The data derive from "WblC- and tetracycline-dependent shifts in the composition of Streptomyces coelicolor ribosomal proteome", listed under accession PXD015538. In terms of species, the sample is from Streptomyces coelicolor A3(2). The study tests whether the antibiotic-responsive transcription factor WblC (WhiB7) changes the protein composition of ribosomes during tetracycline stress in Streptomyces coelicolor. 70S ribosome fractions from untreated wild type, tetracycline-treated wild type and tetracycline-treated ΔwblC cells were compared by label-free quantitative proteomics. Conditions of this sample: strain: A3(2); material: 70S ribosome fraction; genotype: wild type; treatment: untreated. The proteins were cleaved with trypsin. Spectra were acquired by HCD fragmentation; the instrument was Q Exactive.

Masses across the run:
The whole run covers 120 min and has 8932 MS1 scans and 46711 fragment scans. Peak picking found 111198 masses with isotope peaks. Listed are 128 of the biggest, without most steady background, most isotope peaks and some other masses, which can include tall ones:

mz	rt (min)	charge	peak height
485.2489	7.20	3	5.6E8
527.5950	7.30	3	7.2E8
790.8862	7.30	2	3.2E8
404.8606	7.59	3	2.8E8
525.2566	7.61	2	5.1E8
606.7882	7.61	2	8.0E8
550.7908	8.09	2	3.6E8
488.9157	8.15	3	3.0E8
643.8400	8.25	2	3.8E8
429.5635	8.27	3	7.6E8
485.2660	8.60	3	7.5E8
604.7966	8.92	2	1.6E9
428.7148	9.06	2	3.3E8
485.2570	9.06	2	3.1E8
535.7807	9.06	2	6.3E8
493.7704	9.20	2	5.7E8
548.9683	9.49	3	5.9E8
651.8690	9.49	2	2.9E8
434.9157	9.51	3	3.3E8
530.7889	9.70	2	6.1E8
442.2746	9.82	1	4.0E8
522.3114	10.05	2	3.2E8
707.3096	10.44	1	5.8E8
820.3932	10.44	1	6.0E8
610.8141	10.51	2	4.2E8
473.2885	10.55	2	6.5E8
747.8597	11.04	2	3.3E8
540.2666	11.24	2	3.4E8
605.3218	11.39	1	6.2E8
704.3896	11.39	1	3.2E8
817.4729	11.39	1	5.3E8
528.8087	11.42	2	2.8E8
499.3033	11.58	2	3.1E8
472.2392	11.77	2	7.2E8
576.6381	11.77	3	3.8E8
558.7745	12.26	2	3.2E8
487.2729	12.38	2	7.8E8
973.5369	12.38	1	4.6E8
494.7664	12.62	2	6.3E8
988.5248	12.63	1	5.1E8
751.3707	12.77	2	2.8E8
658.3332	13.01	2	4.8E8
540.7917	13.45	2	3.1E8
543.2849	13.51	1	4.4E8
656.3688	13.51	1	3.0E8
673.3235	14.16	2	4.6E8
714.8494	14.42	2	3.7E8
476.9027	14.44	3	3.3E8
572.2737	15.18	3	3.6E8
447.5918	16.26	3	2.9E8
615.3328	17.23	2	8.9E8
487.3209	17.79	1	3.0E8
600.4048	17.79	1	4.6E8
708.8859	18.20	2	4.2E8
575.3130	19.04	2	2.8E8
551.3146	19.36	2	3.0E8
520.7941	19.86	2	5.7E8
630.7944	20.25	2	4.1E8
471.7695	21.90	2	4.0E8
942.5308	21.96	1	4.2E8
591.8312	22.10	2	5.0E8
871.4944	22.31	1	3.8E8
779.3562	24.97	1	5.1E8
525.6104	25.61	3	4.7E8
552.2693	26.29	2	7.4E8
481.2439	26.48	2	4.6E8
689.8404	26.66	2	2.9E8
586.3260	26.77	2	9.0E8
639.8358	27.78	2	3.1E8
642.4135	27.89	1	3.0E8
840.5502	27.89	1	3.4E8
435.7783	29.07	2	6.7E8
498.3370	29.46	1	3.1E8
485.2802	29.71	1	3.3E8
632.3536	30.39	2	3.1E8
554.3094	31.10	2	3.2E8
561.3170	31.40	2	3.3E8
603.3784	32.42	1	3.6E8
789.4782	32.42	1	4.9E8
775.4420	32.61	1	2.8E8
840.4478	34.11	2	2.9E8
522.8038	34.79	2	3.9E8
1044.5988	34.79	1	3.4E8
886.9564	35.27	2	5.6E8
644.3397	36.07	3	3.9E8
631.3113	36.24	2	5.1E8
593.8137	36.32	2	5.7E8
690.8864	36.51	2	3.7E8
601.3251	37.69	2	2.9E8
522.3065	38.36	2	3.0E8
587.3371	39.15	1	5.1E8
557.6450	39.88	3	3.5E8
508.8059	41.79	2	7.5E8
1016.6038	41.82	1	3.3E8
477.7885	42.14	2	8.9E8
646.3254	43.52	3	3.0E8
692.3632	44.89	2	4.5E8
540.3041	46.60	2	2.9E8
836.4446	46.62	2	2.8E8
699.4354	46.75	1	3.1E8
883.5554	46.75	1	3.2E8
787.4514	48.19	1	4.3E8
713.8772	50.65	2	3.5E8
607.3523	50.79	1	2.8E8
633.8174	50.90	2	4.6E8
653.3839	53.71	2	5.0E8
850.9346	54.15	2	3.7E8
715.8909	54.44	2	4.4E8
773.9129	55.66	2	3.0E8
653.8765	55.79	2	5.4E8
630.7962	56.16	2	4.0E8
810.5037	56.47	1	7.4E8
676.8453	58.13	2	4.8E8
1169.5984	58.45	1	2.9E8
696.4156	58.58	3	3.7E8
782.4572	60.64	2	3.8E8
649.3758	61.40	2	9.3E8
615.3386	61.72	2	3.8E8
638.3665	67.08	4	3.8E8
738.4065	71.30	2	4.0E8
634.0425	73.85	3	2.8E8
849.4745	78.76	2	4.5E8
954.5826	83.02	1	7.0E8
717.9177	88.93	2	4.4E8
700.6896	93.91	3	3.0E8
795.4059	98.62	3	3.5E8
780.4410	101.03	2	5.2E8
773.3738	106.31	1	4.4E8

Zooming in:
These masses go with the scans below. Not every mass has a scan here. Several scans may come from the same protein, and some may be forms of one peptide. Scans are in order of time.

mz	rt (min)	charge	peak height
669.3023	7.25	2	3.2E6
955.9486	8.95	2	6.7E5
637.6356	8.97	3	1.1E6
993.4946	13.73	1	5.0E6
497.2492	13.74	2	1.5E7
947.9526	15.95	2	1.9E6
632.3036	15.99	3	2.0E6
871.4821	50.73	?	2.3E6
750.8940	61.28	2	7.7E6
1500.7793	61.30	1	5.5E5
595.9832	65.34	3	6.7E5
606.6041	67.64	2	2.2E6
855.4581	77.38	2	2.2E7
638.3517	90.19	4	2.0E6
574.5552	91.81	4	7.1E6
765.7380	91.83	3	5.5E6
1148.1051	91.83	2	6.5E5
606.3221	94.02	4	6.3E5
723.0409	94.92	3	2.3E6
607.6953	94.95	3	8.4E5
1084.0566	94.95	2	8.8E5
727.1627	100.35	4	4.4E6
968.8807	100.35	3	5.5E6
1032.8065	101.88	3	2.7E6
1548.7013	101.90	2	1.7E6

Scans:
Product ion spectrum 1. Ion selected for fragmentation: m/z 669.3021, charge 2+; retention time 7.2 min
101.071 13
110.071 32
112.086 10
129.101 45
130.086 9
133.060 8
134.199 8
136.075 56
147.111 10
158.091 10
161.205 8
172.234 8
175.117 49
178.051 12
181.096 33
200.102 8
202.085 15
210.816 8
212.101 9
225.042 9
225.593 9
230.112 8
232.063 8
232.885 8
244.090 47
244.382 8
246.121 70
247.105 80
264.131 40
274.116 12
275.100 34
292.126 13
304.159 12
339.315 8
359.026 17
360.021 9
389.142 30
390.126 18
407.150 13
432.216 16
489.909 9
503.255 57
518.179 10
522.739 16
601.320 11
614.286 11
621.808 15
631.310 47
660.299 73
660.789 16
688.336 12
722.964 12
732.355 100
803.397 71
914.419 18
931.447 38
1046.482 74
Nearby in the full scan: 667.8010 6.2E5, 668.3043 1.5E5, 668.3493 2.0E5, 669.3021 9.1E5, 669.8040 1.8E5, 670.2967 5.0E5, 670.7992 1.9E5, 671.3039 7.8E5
Ranked matches: {"QYDQATQAQER": "99%"}
Ions assigned:
m/z 101.071: a(1)
m/z 112.086: R-17 immonium
m/z 136.075: Y immonium
m/z 158.091: y(1)-17
m/z 175.117: y(1)
m/z 200.102: internal QA
m/z 212.101: internal TQ-18
m/z 230.112: internal TQ
m/z 244.090: internal DQ
m/z 264.131: a(2)
m/z 274.116: b(2)-18
m/z 275.100: b(2)-17
m/z 292.126: b(2)
m/z 304.159: y(2)
m/z 389.142: b(3)-18
m/z 390.126: b(3)-17
m/z 407.150: b(3)
m/z 432.216: y(3)
m/z 503.255: y(4)
m/z 518.179: b(4)-17
m/z 614.286: y(5)-17
m/z 631.310: y(5)
m/z 660.299: parent-18^2
m/z 660.789: parent-17^2
m/z 732.355: y(6)
m/z 803.397: y(7)
m/z 914.419: y(8)-17
m/z 931.447: y(8)
m/z 1046.482: y(9)

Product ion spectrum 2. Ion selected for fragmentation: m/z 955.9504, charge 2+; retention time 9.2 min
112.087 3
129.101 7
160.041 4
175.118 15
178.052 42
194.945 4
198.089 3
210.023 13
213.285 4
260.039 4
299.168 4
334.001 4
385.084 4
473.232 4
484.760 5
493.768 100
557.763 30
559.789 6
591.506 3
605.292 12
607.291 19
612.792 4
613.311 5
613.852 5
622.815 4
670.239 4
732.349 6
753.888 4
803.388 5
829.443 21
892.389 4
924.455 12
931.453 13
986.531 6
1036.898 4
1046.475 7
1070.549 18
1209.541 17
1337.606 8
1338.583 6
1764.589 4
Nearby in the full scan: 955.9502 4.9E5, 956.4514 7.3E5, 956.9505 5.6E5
Relative to scan 1, the neutral mass is about 573.30 Da heavier. Recurring here: that scan's y(1), y(6), y(7), y(8) and y(9).
Ranked matches: {"LANM(+15.99)KQYDQATQAQER": "99%"}
Ions assigned:
m/z 112.087: R-17 immonium
m/z 175.118: y(1)
m/z 299.168: b(3)
m/z 613.311: y(5)-18
m/z 732.349: y(6)
m/z 803.388: y(7)
m/z 931.453: y(8)
m/z 1046.475: y(9)
m/z 1209.541: y(10)
m/z 1337.606: y(11)

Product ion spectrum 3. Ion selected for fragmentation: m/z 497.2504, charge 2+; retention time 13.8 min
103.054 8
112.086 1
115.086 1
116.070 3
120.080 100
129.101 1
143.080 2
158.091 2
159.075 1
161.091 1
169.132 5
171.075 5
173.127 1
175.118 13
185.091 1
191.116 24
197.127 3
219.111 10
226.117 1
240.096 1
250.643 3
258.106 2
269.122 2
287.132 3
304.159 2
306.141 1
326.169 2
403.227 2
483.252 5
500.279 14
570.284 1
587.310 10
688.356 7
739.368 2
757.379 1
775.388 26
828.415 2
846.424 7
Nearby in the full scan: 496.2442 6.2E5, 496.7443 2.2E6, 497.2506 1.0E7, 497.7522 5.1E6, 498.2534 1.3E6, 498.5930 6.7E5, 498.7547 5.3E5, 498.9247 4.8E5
Ranked matches: {"FASTSPVER": "99%"}
Ions assigned:
m/z 112.086: R-17 immonium
m/z 120.080: F immonium
m/z 158.091: y(1)-17
m/z 159.075: internal AS
m/z 169.132: internal PV-28
m/z 175.118: y(1)
m/z 185.091: internal SP
m/z 191.116: a(2)
m/z 197.127: internal PV
m/z 219.111: b(2)
m/z 250.643: y(4)^2
m/z 287.132: y(2)-17
m/z 304.159: y(2)
m/z 306.141: b(3)
m/z 326.169: internal PVE
m/z 403.227: y(3)
m/z 483.252: y(4)-17
m/z 500.279: y(4)
m/z 570.284: y(5)-17
m/z 587.310: y(5)
m/z 688.356: y(6)
m/z 757.379: y(7)-18
m/z 775.388: y(7)
m/z 828.415: y(8)-18
m/z 846.424: y(8)

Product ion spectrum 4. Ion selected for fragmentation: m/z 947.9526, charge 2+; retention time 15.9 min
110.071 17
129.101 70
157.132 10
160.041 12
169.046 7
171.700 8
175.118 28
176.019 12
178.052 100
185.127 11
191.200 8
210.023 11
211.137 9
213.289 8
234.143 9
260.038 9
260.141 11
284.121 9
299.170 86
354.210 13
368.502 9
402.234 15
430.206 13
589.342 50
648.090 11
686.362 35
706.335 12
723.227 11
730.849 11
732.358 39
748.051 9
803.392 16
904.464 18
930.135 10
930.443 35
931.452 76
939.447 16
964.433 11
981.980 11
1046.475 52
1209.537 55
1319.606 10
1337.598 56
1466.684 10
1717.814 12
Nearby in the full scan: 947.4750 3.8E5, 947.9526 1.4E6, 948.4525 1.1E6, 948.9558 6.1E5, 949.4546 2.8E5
Compared with scan 2, the neutral mass is about 16.00 Da lighter. The peaks in common include that scan's b(3), y(1), y(6), y(7), y(8), y(9), y(10) and y(11).
Ranked matches: {"LANMKQYDQATQAQER": "99%"}
Ions assigned:
m/z 157.132: a(2)
m/z 175.118: y(1)
m/z 185.127: b(2)
m/z 260.141: internal MK
m/z 299.170: b(3)
m/z 430.206: b(4)
m/z 686.362: b(6)
m/z 732.358: y(6)
m/z 803.392: y(7)
m/z 931.452: y(8)
m/z 939.447: parent-17^2
m/z 1046.475: y(9)
m/z 1209.537: y(10)
m/z 1319.606: y(11)-18
m/z 1337.598: y(11)

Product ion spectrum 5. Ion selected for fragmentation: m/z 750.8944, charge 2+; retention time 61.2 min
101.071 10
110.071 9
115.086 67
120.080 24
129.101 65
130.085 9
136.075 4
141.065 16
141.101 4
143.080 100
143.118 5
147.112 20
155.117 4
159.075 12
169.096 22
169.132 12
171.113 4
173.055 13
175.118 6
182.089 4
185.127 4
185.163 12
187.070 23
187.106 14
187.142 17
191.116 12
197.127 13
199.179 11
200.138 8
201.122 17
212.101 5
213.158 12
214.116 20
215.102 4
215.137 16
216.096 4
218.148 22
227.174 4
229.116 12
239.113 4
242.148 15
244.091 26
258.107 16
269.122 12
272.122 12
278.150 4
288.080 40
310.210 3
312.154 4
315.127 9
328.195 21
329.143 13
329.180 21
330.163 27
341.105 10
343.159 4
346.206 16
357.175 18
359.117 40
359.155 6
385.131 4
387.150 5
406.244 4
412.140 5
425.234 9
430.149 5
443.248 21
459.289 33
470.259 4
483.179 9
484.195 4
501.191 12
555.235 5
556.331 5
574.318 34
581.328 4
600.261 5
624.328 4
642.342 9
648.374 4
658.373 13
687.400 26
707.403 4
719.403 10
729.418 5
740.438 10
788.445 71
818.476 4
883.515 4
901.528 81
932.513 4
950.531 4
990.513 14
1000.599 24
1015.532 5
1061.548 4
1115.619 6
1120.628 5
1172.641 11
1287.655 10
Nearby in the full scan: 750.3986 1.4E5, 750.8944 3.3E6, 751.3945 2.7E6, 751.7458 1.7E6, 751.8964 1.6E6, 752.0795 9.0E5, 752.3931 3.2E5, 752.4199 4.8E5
Ranked matches: {"AAADGDVLTLDLQAK": "99%"}
Ions assigned:
m/z 101.071: Q immonium
m/z 115.086: a(2)
m/z 129.101: y(1)-18
m/z 130.085: y(1)-17
m/z 143.080: b(2)
m/z 147.112: y(1)
m/z 159.075: internal AD-28
m/z 173.055: internal DG
m/z 185.163: internal VL-28
m/z 187.070: internal AD
m/z 187.106: internal DV-28
m/z 187.142: internal LT-28
m/z 197.127: internal LT-18
m/z 200.138: y(2)-18
m/z 201.122: y(2)-17
m/z 213.158: internal VL
m/z 214.116: b(3)
m/z 215.102: internal DV
m/z 215.137: internal LT
m/z 218.148: y(2)
m/z 229.116: internal LD
m/z 242.148: internal LQ
m/z 244.091: internal ADG
m/z 258.107: internal AAD
m/z 272.122: internal GDV
m/z 288.080: internal DGD
m/z 312.154: internal TLD-18
m/z 315.127: internal AADG
m/z 328.195: y(3)-18
m/z 329.143: b(4)
m/z 329.180: y(3)-17
m/z 330.163: internal TLD
m/z 346.206: y(3)
m/z 357.175: internal DLQ
m/z 359.117: internal ADGD
m/z 387.150: internal DGDV
m/z 443.248: internal LTLD
m/z 459.289: y(4)
m/z 470.259: internal LDLQ
m/z 483.179: b(6)-18
m/z 501.191: b(6)
m/z 574.318: y(5)
m/z 600.261: b(7)
m/z 687.400: y(6)
m/z 788.445: y(7)
m/z 883.515: y(8)-18
m/z 901.528: y(8)
m/z 1000.599: y(9)
m/z 1115.619: y(10)
m/z 1172.641: y(11)
m/z 1287.655: y(12)

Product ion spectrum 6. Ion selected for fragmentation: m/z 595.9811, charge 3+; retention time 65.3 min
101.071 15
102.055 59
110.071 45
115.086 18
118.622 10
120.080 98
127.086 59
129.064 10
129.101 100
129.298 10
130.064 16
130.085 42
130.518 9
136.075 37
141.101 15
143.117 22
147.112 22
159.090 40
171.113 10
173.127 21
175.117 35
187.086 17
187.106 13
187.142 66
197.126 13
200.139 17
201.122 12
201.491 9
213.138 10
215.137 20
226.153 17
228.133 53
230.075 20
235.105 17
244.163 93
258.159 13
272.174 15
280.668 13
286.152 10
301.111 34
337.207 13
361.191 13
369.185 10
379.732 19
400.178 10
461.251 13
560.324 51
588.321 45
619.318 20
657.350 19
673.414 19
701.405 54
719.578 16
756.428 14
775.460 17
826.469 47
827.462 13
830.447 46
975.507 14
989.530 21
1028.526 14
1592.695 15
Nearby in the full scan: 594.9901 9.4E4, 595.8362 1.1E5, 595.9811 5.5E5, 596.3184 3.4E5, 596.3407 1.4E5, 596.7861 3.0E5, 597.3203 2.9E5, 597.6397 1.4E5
Ranked matches: {"FGRGAVLEEAVNDALPK": "90%"}
Ions assigned:
m/z 102.055: E immonium
m/z 120.080: F immonium
m/z 129.101: y(1)-18
m/z 130.085: y(1)-17
m/z 147.112: y(1)
m/z 187.086: b(2)-18
m/z 226.153: y(2)-18
m/z 228.133: internal GAV
m/z 244.163: y(2)
m/z 286.152: b(6)-17^2
m/z 301.111: internal NDA
m/z 361.191: b(3)
m/z 400.178: internal AVND
m/z 560.324: a(6)
m/z 588.321: b(6)
m/z 657.350: y(6)
m/z 673.414: a(7)
m/z 701.405: b(7)
m/z 756.428: y(7)
m/z 827.462: y(8)
m/z 830.447: b(8)

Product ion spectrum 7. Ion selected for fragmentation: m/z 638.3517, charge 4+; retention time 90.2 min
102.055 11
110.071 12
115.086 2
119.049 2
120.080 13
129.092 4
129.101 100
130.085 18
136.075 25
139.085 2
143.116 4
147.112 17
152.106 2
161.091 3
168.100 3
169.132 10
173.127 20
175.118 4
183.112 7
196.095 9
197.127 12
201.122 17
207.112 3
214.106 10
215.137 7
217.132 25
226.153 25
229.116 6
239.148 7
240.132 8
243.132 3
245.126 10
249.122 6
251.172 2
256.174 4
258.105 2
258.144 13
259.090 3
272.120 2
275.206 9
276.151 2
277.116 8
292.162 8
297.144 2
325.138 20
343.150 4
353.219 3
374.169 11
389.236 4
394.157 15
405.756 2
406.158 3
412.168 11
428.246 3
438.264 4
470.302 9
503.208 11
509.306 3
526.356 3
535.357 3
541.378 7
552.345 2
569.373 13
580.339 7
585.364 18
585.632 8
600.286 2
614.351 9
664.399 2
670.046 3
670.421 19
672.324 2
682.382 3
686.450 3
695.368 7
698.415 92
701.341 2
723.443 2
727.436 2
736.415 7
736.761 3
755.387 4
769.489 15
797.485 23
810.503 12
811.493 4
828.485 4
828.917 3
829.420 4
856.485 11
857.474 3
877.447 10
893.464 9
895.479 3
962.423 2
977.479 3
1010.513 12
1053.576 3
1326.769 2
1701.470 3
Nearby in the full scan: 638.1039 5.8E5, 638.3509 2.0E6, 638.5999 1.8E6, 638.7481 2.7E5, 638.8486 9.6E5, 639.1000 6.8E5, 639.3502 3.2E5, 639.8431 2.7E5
Ranked matches: {"VRLTVEVPFEELKDSLDAAYKK": "90%"}
Ions assigned:
m/z 102.055: E immonium
m/z 120.080: b(2)-17^2
m/z 129.101: y(1)-18
m/z 130.085: y(1)-17
m/z 136.075: Y immonium
m/z 147.112: y(1)
m/z 239.148: b(2)-17
m/z 256.174: b(2)
m/z 258.105: internal DAA
m/z 275.206: y(2)
m/z 374.169: internal PFE
m/z 406.158: internal FEE
m/z 438.264: y(3)
m/z 470.302: b(4)
m/z 503.208: internal PFEE
m/z 509.306: y(4)
m/z 541.378: a(5)
m/z 552.345: b(5)-17
m/z 569.373: b(5)
m/z 580.339: y(5)
m/z 670.421: a(6)
m/z 695.368: y(6)
m/z 698.415: b(6)
m/z 755.387: y(13)^2
m/z 769.489: a(7)
m/z 797.485: b(7)
m/z 828.917: y(14)^2
m/z 829.420: y(14)^2+i
m/z 877.447: y(15)^2
m/z 895.479: y(8)
m/z 1010.513: y(9)

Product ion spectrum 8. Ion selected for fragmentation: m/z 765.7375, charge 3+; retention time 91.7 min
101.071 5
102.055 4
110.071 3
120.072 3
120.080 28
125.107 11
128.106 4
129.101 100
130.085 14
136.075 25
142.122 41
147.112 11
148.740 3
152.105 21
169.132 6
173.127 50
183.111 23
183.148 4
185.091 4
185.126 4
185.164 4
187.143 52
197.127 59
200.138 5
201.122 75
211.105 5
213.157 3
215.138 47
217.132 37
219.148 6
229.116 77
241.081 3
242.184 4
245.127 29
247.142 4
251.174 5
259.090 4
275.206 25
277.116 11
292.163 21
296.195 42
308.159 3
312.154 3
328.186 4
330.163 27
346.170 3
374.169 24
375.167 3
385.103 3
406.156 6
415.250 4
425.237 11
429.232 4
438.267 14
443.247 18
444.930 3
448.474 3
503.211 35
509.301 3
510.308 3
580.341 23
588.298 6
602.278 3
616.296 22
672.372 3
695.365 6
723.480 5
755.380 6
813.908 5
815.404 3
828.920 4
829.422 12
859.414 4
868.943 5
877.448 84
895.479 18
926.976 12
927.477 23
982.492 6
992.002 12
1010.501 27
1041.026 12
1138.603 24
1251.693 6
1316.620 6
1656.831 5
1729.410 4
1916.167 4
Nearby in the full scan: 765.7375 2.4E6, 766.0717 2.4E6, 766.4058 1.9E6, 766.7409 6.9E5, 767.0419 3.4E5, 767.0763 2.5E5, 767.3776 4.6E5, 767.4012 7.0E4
Relative to scan 7, the neutral mass is about 255.19 Da lighter. Shared peaks include that scan's y(4), y(5), y(6), y(8), y(9), y(13)^2, y(14)^2 and y(15)^2.
Ranked matches: {"LTVEVPFEELKDSLDAAYKK": "99%"}
Ions assigned:
m/z 102.055: E immonium
m/z 120.080: F immonium
m/z 129.101: y(1)-18
m/z 130.085: y(1)-17
m/z 136.075: Y immonium
m/z 147.112: y(1)
m/z 173.127: internal TV-28
m/z 183.111: internal TV-18
m/z 187.143: a(2)
m/z 197.127: b(2)-18
m/z 201.122: internal TV
m/z 211.105: internal VE-18
m/z 215.138: b(2)
m/z 217.132: internal PF-28
m/z 229.116: internal VE
m/z 241.081: internal EE-18
m/z 242.184: internal LK
m/z 245.127: internal PF
m/z 259.090: internal EE
m/z 275.206: y(2)
m/z 277.116: internal FE
m/z 292.163: internal YK
m/z 296.195: b(3)-18
m/z 312.154: internal TVE-18
m/z 328.186: internal VEV
m/z 330.163: internal TVE
m/z 374.169: internal PFE
m/z 406.156: internal FEE
m/z 415.250: a(4)
m/z 425.237: b(4)-18
m/z 429.232: internal TVEV
m/z 438.267: y(3)
m/z 443.247: b(4)
m/z 503.211: internal PFEE
m/z 509.301: y(4)
m/z 580.341: y(5)
m/z 616.296: internal PFEEL
m/z 695.365: y(6)
m/z 755.380: y(13)^2
m/z 828.920: y(14)^2
m/z 868.943: y(15)-17^2
m/z 877.448: y(15)^2
m/z 895.479: y(8)
m/z 926.976: y(16)^2
m/z 927.477: y(16)^2+i
m/z 982.492: y(17)-18^2
m/z 1010.501: y(9)
m/z 1041.026: y(18)^2
m/z 1138.603: y(10)
m/z 1251.693: y(11)
m/z 1656.831: y(14)

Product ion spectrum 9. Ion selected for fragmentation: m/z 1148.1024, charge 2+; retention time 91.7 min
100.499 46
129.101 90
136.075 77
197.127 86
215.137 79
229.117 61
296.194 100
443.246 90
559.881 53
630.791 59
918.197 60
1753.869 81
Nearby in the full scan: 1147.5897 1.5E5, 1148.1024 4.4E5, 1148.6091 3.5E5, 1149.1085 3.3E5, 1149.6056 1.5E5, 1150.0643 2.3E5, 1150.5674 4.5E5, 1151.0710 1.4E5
Ranked matches: {"LTVEVPFEELKDSLDAAYKK": "60%"}
Ions assigned:
m/z 129.101: y(1)-18
m/z 136.075: Y immonium
m/z 197.127: b(2)-18
m/z 215.137: b(2)
m/z 229.117: internal VE
m/z 296.194: b(3)-18
m/z 443.246: b(4)
m/z 1753.869: y(15)

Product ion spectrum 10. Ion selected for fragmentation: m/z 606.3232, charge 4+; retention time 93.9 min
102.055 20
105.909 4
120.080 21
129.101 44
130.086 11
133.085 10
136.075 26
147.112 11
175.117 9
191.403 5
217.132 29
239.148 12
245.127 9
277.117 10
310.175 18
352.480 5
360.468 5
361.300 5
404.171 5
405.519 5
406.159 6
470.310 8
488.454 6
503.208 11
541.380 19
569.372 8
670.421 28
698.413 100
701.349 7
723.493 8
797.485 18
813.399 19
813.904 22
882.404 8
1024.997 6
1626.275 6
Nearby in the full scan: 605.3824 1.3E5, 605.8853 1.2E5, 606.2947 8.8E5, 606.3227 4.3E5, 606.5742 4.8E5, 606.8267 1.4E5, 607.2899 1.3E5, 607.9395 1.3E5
Relative to scan 7, the neutral mass is about 128.11 Da lighter. Recurring here: that scan's b(4), b(5), b(6), b(7) and y(1). Shifted by that mass, divided by the ion's charge: that scan's y(9) to 882.404 (y(8) here), y(15)^2 to 813.399 (y(14)^2 here).
Ranked matches: {"VRLTVEVPFEELKDSLDAAYK": "90%"}
Ions assigned:
m/z 102.055: E immonium
m/z 120.080: b(2)-17^2
m/z 129.101: y(1)-18
m/z 130.086: y(1)-17
m/z 136.075: Y immonium
m/z 147.112: y(1)
m/z 217.132: internal PF-28
m/z 239.148: b(2)-17
m/z 245.127: internal PF
m/z 277.117: internal FE
m/z 310.175: y(2)
m/z 406.159: internal FEE
m/z 470.310: b(4)
m/z 503.208: internal PFEE
m/z 541.380: a(5)
m/z 569.372: b(5)
m/z 670.421: a(6)
m/z 698.413: b(6)
m/z 797.485: b(7)
m/z 813.399: y(14)^2
m/z 813.904: y(14)^2+i
m/z 882.404: y(8)

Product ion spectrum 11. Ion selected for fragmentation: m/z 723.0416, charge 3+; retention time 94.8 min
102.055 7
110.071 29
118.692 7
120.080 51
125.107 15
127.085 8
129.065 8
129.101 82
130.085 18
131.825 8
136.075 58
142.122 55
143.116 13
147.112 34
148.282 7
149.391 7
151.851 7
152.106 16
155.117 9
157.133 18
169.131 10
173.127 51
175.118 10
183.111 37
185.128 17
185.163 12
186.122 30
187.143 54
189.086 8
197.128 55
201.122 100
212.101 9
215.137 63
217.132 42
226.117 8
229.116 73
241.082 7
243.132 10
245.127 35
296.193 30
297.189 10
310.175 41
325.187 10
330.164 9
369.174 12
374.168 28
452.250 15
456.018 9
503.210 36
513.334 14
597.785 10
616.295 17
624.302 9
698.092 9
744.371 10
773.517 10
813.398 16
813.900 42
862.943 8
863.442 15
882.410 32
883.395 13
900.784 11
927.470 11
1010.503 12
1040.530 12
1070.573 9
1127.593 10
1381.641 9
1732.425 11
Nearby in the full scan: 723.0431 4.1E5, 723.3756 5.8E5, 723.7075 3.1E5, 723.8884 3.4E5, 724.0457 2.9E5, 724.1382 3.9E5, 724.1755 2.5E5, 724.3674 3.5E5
Relative to scan 8, the neutral mass is about 128.09 Da lighter. The peaks in common include that scan's b(2) and y(1). Moved by the same mass, divided by the ion's charge: scan 8's y(3) to 310.175 (y(2) here), y(5) to 452.250 (y(4) here), y(9) to 882.410 (y(8) here), y(10) to 1010.503 (y(9) here), y(15)^2 to 813.398 (y(14)^2 here).
Ranked matches: {"LTVEVPFEELKDSLDAAYK": "99%"}
Ions assigned:
m/z 102.055: E immonium
m/z 120.080: F immonium
m/z 129.101: y(1)-18
m/z 130.085: y(1)-17
m/z 136.075: Y immonium
m/z 147.112: y(1)
m/z 187.143: a(2)
m/z 197.128: b(2)-18
m/z 215.137: b(2)
m/z 296.193: b(3)-18
m/z 310.175: y(2)
m/z 330.164: internal TVE
m/z 374.168: internal PFE
m/z 452.250: y(4)
m/z 503.210: internal PFEE
m/z 616.295: internal PFEEL
m/z 744.371: b(13)^2
m/z 813.398: y(14)^2
m/z 862.943: y(15)^2
m/z 863.442: y(15)^2+i
m/z 882.410: y(8)
m/z 927.470: y(16)^2
m/z 1010.503: y(9)

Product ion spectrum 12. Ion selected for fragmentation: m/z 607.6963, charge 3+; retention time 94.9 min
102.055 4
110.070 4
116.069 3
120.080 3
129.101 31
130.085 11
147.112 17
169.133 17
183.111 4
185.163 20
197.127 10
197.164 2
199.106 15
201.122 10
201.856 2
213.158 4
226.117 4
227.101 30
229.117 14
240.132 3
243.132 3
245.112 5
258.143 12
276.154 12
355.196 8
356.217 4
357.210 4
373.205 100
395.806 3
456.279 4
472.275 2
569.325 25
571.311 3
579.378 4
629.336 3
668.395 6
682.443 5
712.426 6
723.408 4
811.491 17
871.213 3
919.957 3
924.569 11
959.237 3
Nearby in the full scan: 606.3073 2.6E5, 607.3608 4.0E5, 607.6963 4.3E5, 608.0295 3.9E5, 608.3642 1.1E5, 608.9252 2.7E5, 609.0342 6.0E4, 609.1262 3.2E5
Ranked matches: {"VLDKLLELVEVPVPEK as its M+1 isotope": "99%"}
Ions assigned:
m/z 102.055: E immonium
m/z 129.101: y(1)-18
m/z 130.085: y(1)-17
m/z 147.112: y(1)
m/z 169.133: internal VP-28
m/z 185.163: a(2)
m/z 197.127: internal VP
m/z 199.106: internal PE-28
m/z 201.122: internal LD-28
m/z 213.158: b(2)
m/z 227.101: internal PE
m/z 229.117: internal LD
m/z 243.132: internal LE
m/z 258.143: y(2)-18
m/z 276.154: y(2)
m/z 355.196: y(3)-18
m/z 356.217: internal LLE
m/z 357.210: internal LDK
m/z 373.205: y(3)
m/z 456.279: b(4)
m/z 472.275: y(4)
m/z 569.325: y(5)
m/z 668.395: y(6)
m/z 682.443: b(6)
m/z 811.491: b(7)
m/z 924.569: b(8)

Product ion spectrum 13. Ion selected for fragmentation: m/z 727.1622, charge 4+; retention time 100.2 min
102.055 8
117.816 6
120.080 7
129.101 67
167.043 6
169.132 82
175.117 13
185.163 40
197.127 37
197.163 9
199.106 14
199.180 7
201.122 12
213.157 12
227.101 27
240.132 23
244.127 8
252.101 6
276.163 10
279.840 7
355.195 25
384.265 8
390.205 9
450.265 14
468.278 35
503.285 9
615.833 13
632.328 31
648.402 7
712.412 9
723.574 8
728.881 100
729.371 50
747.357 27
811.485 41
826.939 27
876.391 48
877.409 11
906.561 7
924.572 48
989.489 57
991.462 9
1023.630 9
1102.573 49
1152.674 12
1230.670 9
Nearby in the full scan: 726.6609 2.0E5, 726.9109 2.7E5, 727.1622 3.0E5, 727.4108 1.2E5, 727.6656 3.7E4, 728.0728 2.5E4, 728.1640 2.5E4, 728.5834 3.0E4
Ranked matches: {"VLDKLLELVEVPVPEKLLEDEINTR as its M+2 isotope": "99%"}
Ions assigned:
m/z 102.055: E immonium
m/z 169.132: internal VP-28
m/z 175.117: y(1)
m/z 185.163: a(2)
m/z 197.127: internal VP
m/z 199.106: internal PE-28
m/z 213.157: b(2)
m/z 227.101: internal PE
m/z 244.127: internal DK
m/z 276.163: y(2)
m/z 355.195: internal PEK
m/z 390.205: y(3)
m/z 468.278: internal PEKL
m/z 503.285: y(4)
m/z 615.833: y(10)^2
m/z 632.328: y(5)
m/z 728.881: y(12)^2
m/z 747.357: y(6)
m/z 811.485: b(7)
m/z 826.939: y(14)^2
m/z 876.391: y(7)
m/z 906.561: b(8)-18
m/z 924.572: b(8)
m/z 989.489: y(8)
m/z 1023.630: b(9)
m/z 1102.573: y(9)
m/z 1152.674: b(10)
m/z 1230.670: y(10)

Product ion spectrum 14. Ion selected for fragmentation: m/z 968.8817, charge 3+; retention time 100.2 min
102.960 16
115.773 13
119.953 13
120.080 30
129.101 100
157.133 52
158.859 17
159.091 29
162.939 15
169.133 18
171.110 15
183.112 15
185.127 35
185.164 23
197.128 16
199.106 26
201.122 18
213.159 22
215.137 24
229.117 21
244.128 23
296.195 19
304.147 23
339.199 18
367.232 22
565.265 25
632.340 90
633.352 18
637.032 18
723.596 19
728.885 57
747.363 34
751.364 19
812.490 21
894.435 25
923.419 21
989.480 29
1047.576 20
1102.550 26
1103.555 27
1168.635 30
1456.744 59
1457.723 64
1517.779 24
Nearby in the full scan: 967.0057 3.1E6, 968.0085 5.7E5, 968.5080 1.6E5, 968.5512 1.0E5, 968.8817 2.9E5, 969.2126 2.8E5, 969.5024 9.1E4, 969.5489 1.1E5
Ranked matches: {"VLDKLLELVEVPVPEKLLEDEINTR as its M+1 isotope": "60%"}
Ions assigned:
m/z 185.164: a(2)
m/z 213.159: b(2)
m/z 296.195: internal VPV
m/z 632.340: y(5)
m/z 728.885: y(12)^2
m/z 747.363: y(6)
m/z 989.480: y(8)
m/z 1456.744: y(12)

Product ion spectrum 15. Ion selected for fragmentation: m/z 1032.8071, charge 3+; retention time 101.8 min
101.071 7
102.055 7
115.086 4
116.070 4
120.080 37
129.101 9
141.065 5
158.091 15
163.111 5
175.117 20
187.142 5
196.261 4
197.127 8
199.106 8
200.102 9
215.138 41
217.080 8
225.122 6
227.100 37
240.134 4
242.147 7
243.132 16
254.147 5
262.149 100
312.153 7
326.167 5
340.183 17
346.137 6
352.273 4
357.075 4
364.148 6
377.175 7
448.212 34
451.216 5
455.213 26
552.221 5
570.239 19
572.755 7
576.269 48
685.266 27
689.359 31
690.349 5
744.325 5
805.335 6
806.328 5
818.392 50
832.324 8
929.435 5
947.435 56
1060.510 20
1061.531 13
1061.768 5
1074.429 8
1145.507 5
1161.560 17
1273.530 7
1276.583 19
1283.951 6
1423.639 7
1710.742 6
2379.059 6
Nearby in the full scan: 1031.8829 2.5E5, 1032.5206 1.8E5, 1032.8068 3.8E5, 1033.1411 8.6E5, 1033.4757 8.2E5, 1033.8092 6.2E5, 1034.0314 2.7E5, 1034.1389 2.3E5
Ranked matches: {"ELPELDDDFAQLASEFDTLEELQADSR": "99%"}
Ions assigned:
m/z 101.071: Q immonium
m/z 102.055: a(1)
m/z 120.080: F immonium
m/z 158.091: y(1)-17
m/z 175.117: y(1)
m/z 199.106: internal PE-28
m/z 200.102: internal AQ
m/z 215.138: a(2)
m/z 217.080: internal SE
m/z 225.122: b(2)-18
m/z 227.100: internal PE
m/z 242.147: internal QL
m/z 243.132: b(2)
m/z 262.149: y(2)
m/z 340.183: b(3)
m/z 346.137: internal SEF-18
m/z 364.148: internal SEF
m/z 377.175: y(3)
m/z 448.212: y(4)
m/z 451.216: b(4)-18
m/z 455.213: internal PELD
m/z 570.239: internal PELDD
m/z 576.269: y(5)
m/z 685.266: internal PELDDD
m/z 689.359: y(6)
m/z 818.392: y(7)
m/z 929.435: y(8)-18
m/z 947.435: y(8)
m/z 1060.510: y(9)
m/z 1161.560: y(10)
m/z 1276.583: y(11)

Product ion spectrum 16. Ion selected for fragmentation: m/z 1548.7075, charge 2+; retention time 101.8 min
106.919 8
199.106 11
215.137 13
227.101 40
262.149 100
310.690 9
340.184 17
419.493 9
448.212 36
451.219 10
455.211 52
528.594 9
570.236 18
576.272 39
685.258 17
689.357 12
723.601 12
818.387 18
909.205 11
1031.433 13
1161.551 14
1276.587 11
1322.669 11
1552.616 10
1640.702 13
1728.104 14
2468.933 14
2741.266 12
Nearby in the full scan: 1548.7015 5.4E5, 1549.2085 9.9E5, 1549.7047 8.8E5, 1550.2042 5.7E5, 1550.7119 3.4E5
Same neutral mass as scan 15, in a different charge state and at about the same time. Recurring here: scan 15's b(3), y(2), y(4), y(5), y(6), y(7), y(10) and y(11).
Ranked matches: {"ELPELDDDFAQLASEFDTLEELQADSR": "90%"}
Ions assigned:
m/z 199.106: internal PE-28
m/z 215.137: a(2)
m/z 227.101: internal PE
m/z 262.149: y(2)
m/z 340.184: b(3)
m/z 448.212: y(4)
m/z 451.219: b(4)-18
m/z 455.211: internal PELD
m/z 570.236: internal PELDD
m/z 576.272: y(5)
m/z 685.258: internal PELDDD
m/z 689.357: y(6)
m/z 818.387: y(7)
m/z 1161.551: y(10)
m/z 1276.587: y(11)

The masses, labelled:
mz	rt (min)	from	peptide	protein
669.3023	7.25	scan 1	QYDQATQAQER	tig
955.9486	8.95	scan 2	LANM(+15.99)KQYDQATQAQER	tig
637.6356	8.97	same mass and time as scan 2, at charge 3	LANM(+15.99)KQYDQATQAQER	tig
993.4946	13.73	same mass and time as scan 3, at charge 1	FASTSPVER	tig
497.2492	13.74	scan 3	FASTSPVER	tig
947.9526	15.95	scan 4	LANMKQYDQATQAQER	tig
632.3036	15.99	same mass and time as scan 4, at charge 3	LANMKQYDQATQAQER	tig
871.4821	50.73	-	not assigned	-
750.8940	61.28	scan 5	AAADGDVLTLDLQAK	tig
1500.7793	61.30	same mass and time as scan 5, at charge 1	AAADGDVLTLDLQAK	tig
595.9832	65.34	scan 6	FGRGAVLEEAVNDALPK	tig
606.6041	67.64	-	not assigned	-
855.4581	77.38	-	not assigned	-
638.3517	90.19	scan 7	VRLTVEVPFEELKDSLDAAYKK	tig
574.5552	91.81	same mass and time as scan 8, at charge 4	LTVEVPFEELKDSLDAAYKK	tig
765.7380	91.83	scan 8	LTVEVPFEELKDSLDAAYKK	tig
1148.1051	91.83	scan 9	LTVEVPFEELKDSLDAAYKK (uncertain)	tig, if the peptide is right
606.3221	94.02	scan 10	VRLTVEVPFEELKDSLDAAYK	tig
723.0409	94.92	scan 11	LTVEVPFEELKDSLDAAYK	tig
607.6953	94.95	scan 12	VLDKLLELVEVPVPEK as its M+1 isotope	tig
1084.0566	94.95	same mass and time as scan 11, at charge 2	LTVEVPFEELKDSLDAAYK	tig
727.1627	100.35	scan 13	VLDKLLELVEVPVPEKLLEDEINTR as its M+2 isotope	tig
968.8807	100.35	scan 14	VLDKLLELVEVPVPEKLLEDEINTR as its M+1 isotope (uncertain)	tig, if the peptide is right
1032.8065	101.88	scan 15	ELPELDDDFAQLASEFDTLEELQADSR	tig
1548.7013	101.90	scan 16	ELPELDDDFAQLASEFDTLEELQADSR	tig

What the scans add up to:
- Scans 1, 2, 3, 4, 5, 6, 7, 8, 10, 11, 12, 13, 15 and 16: 12 peptides of Trigger factor (tig, Q9F314). These scans cover residues 13-34, 58-74, 149-172, 241-267 and 270-310 of its 468 residues. Scans 9 and 14 may belong here too.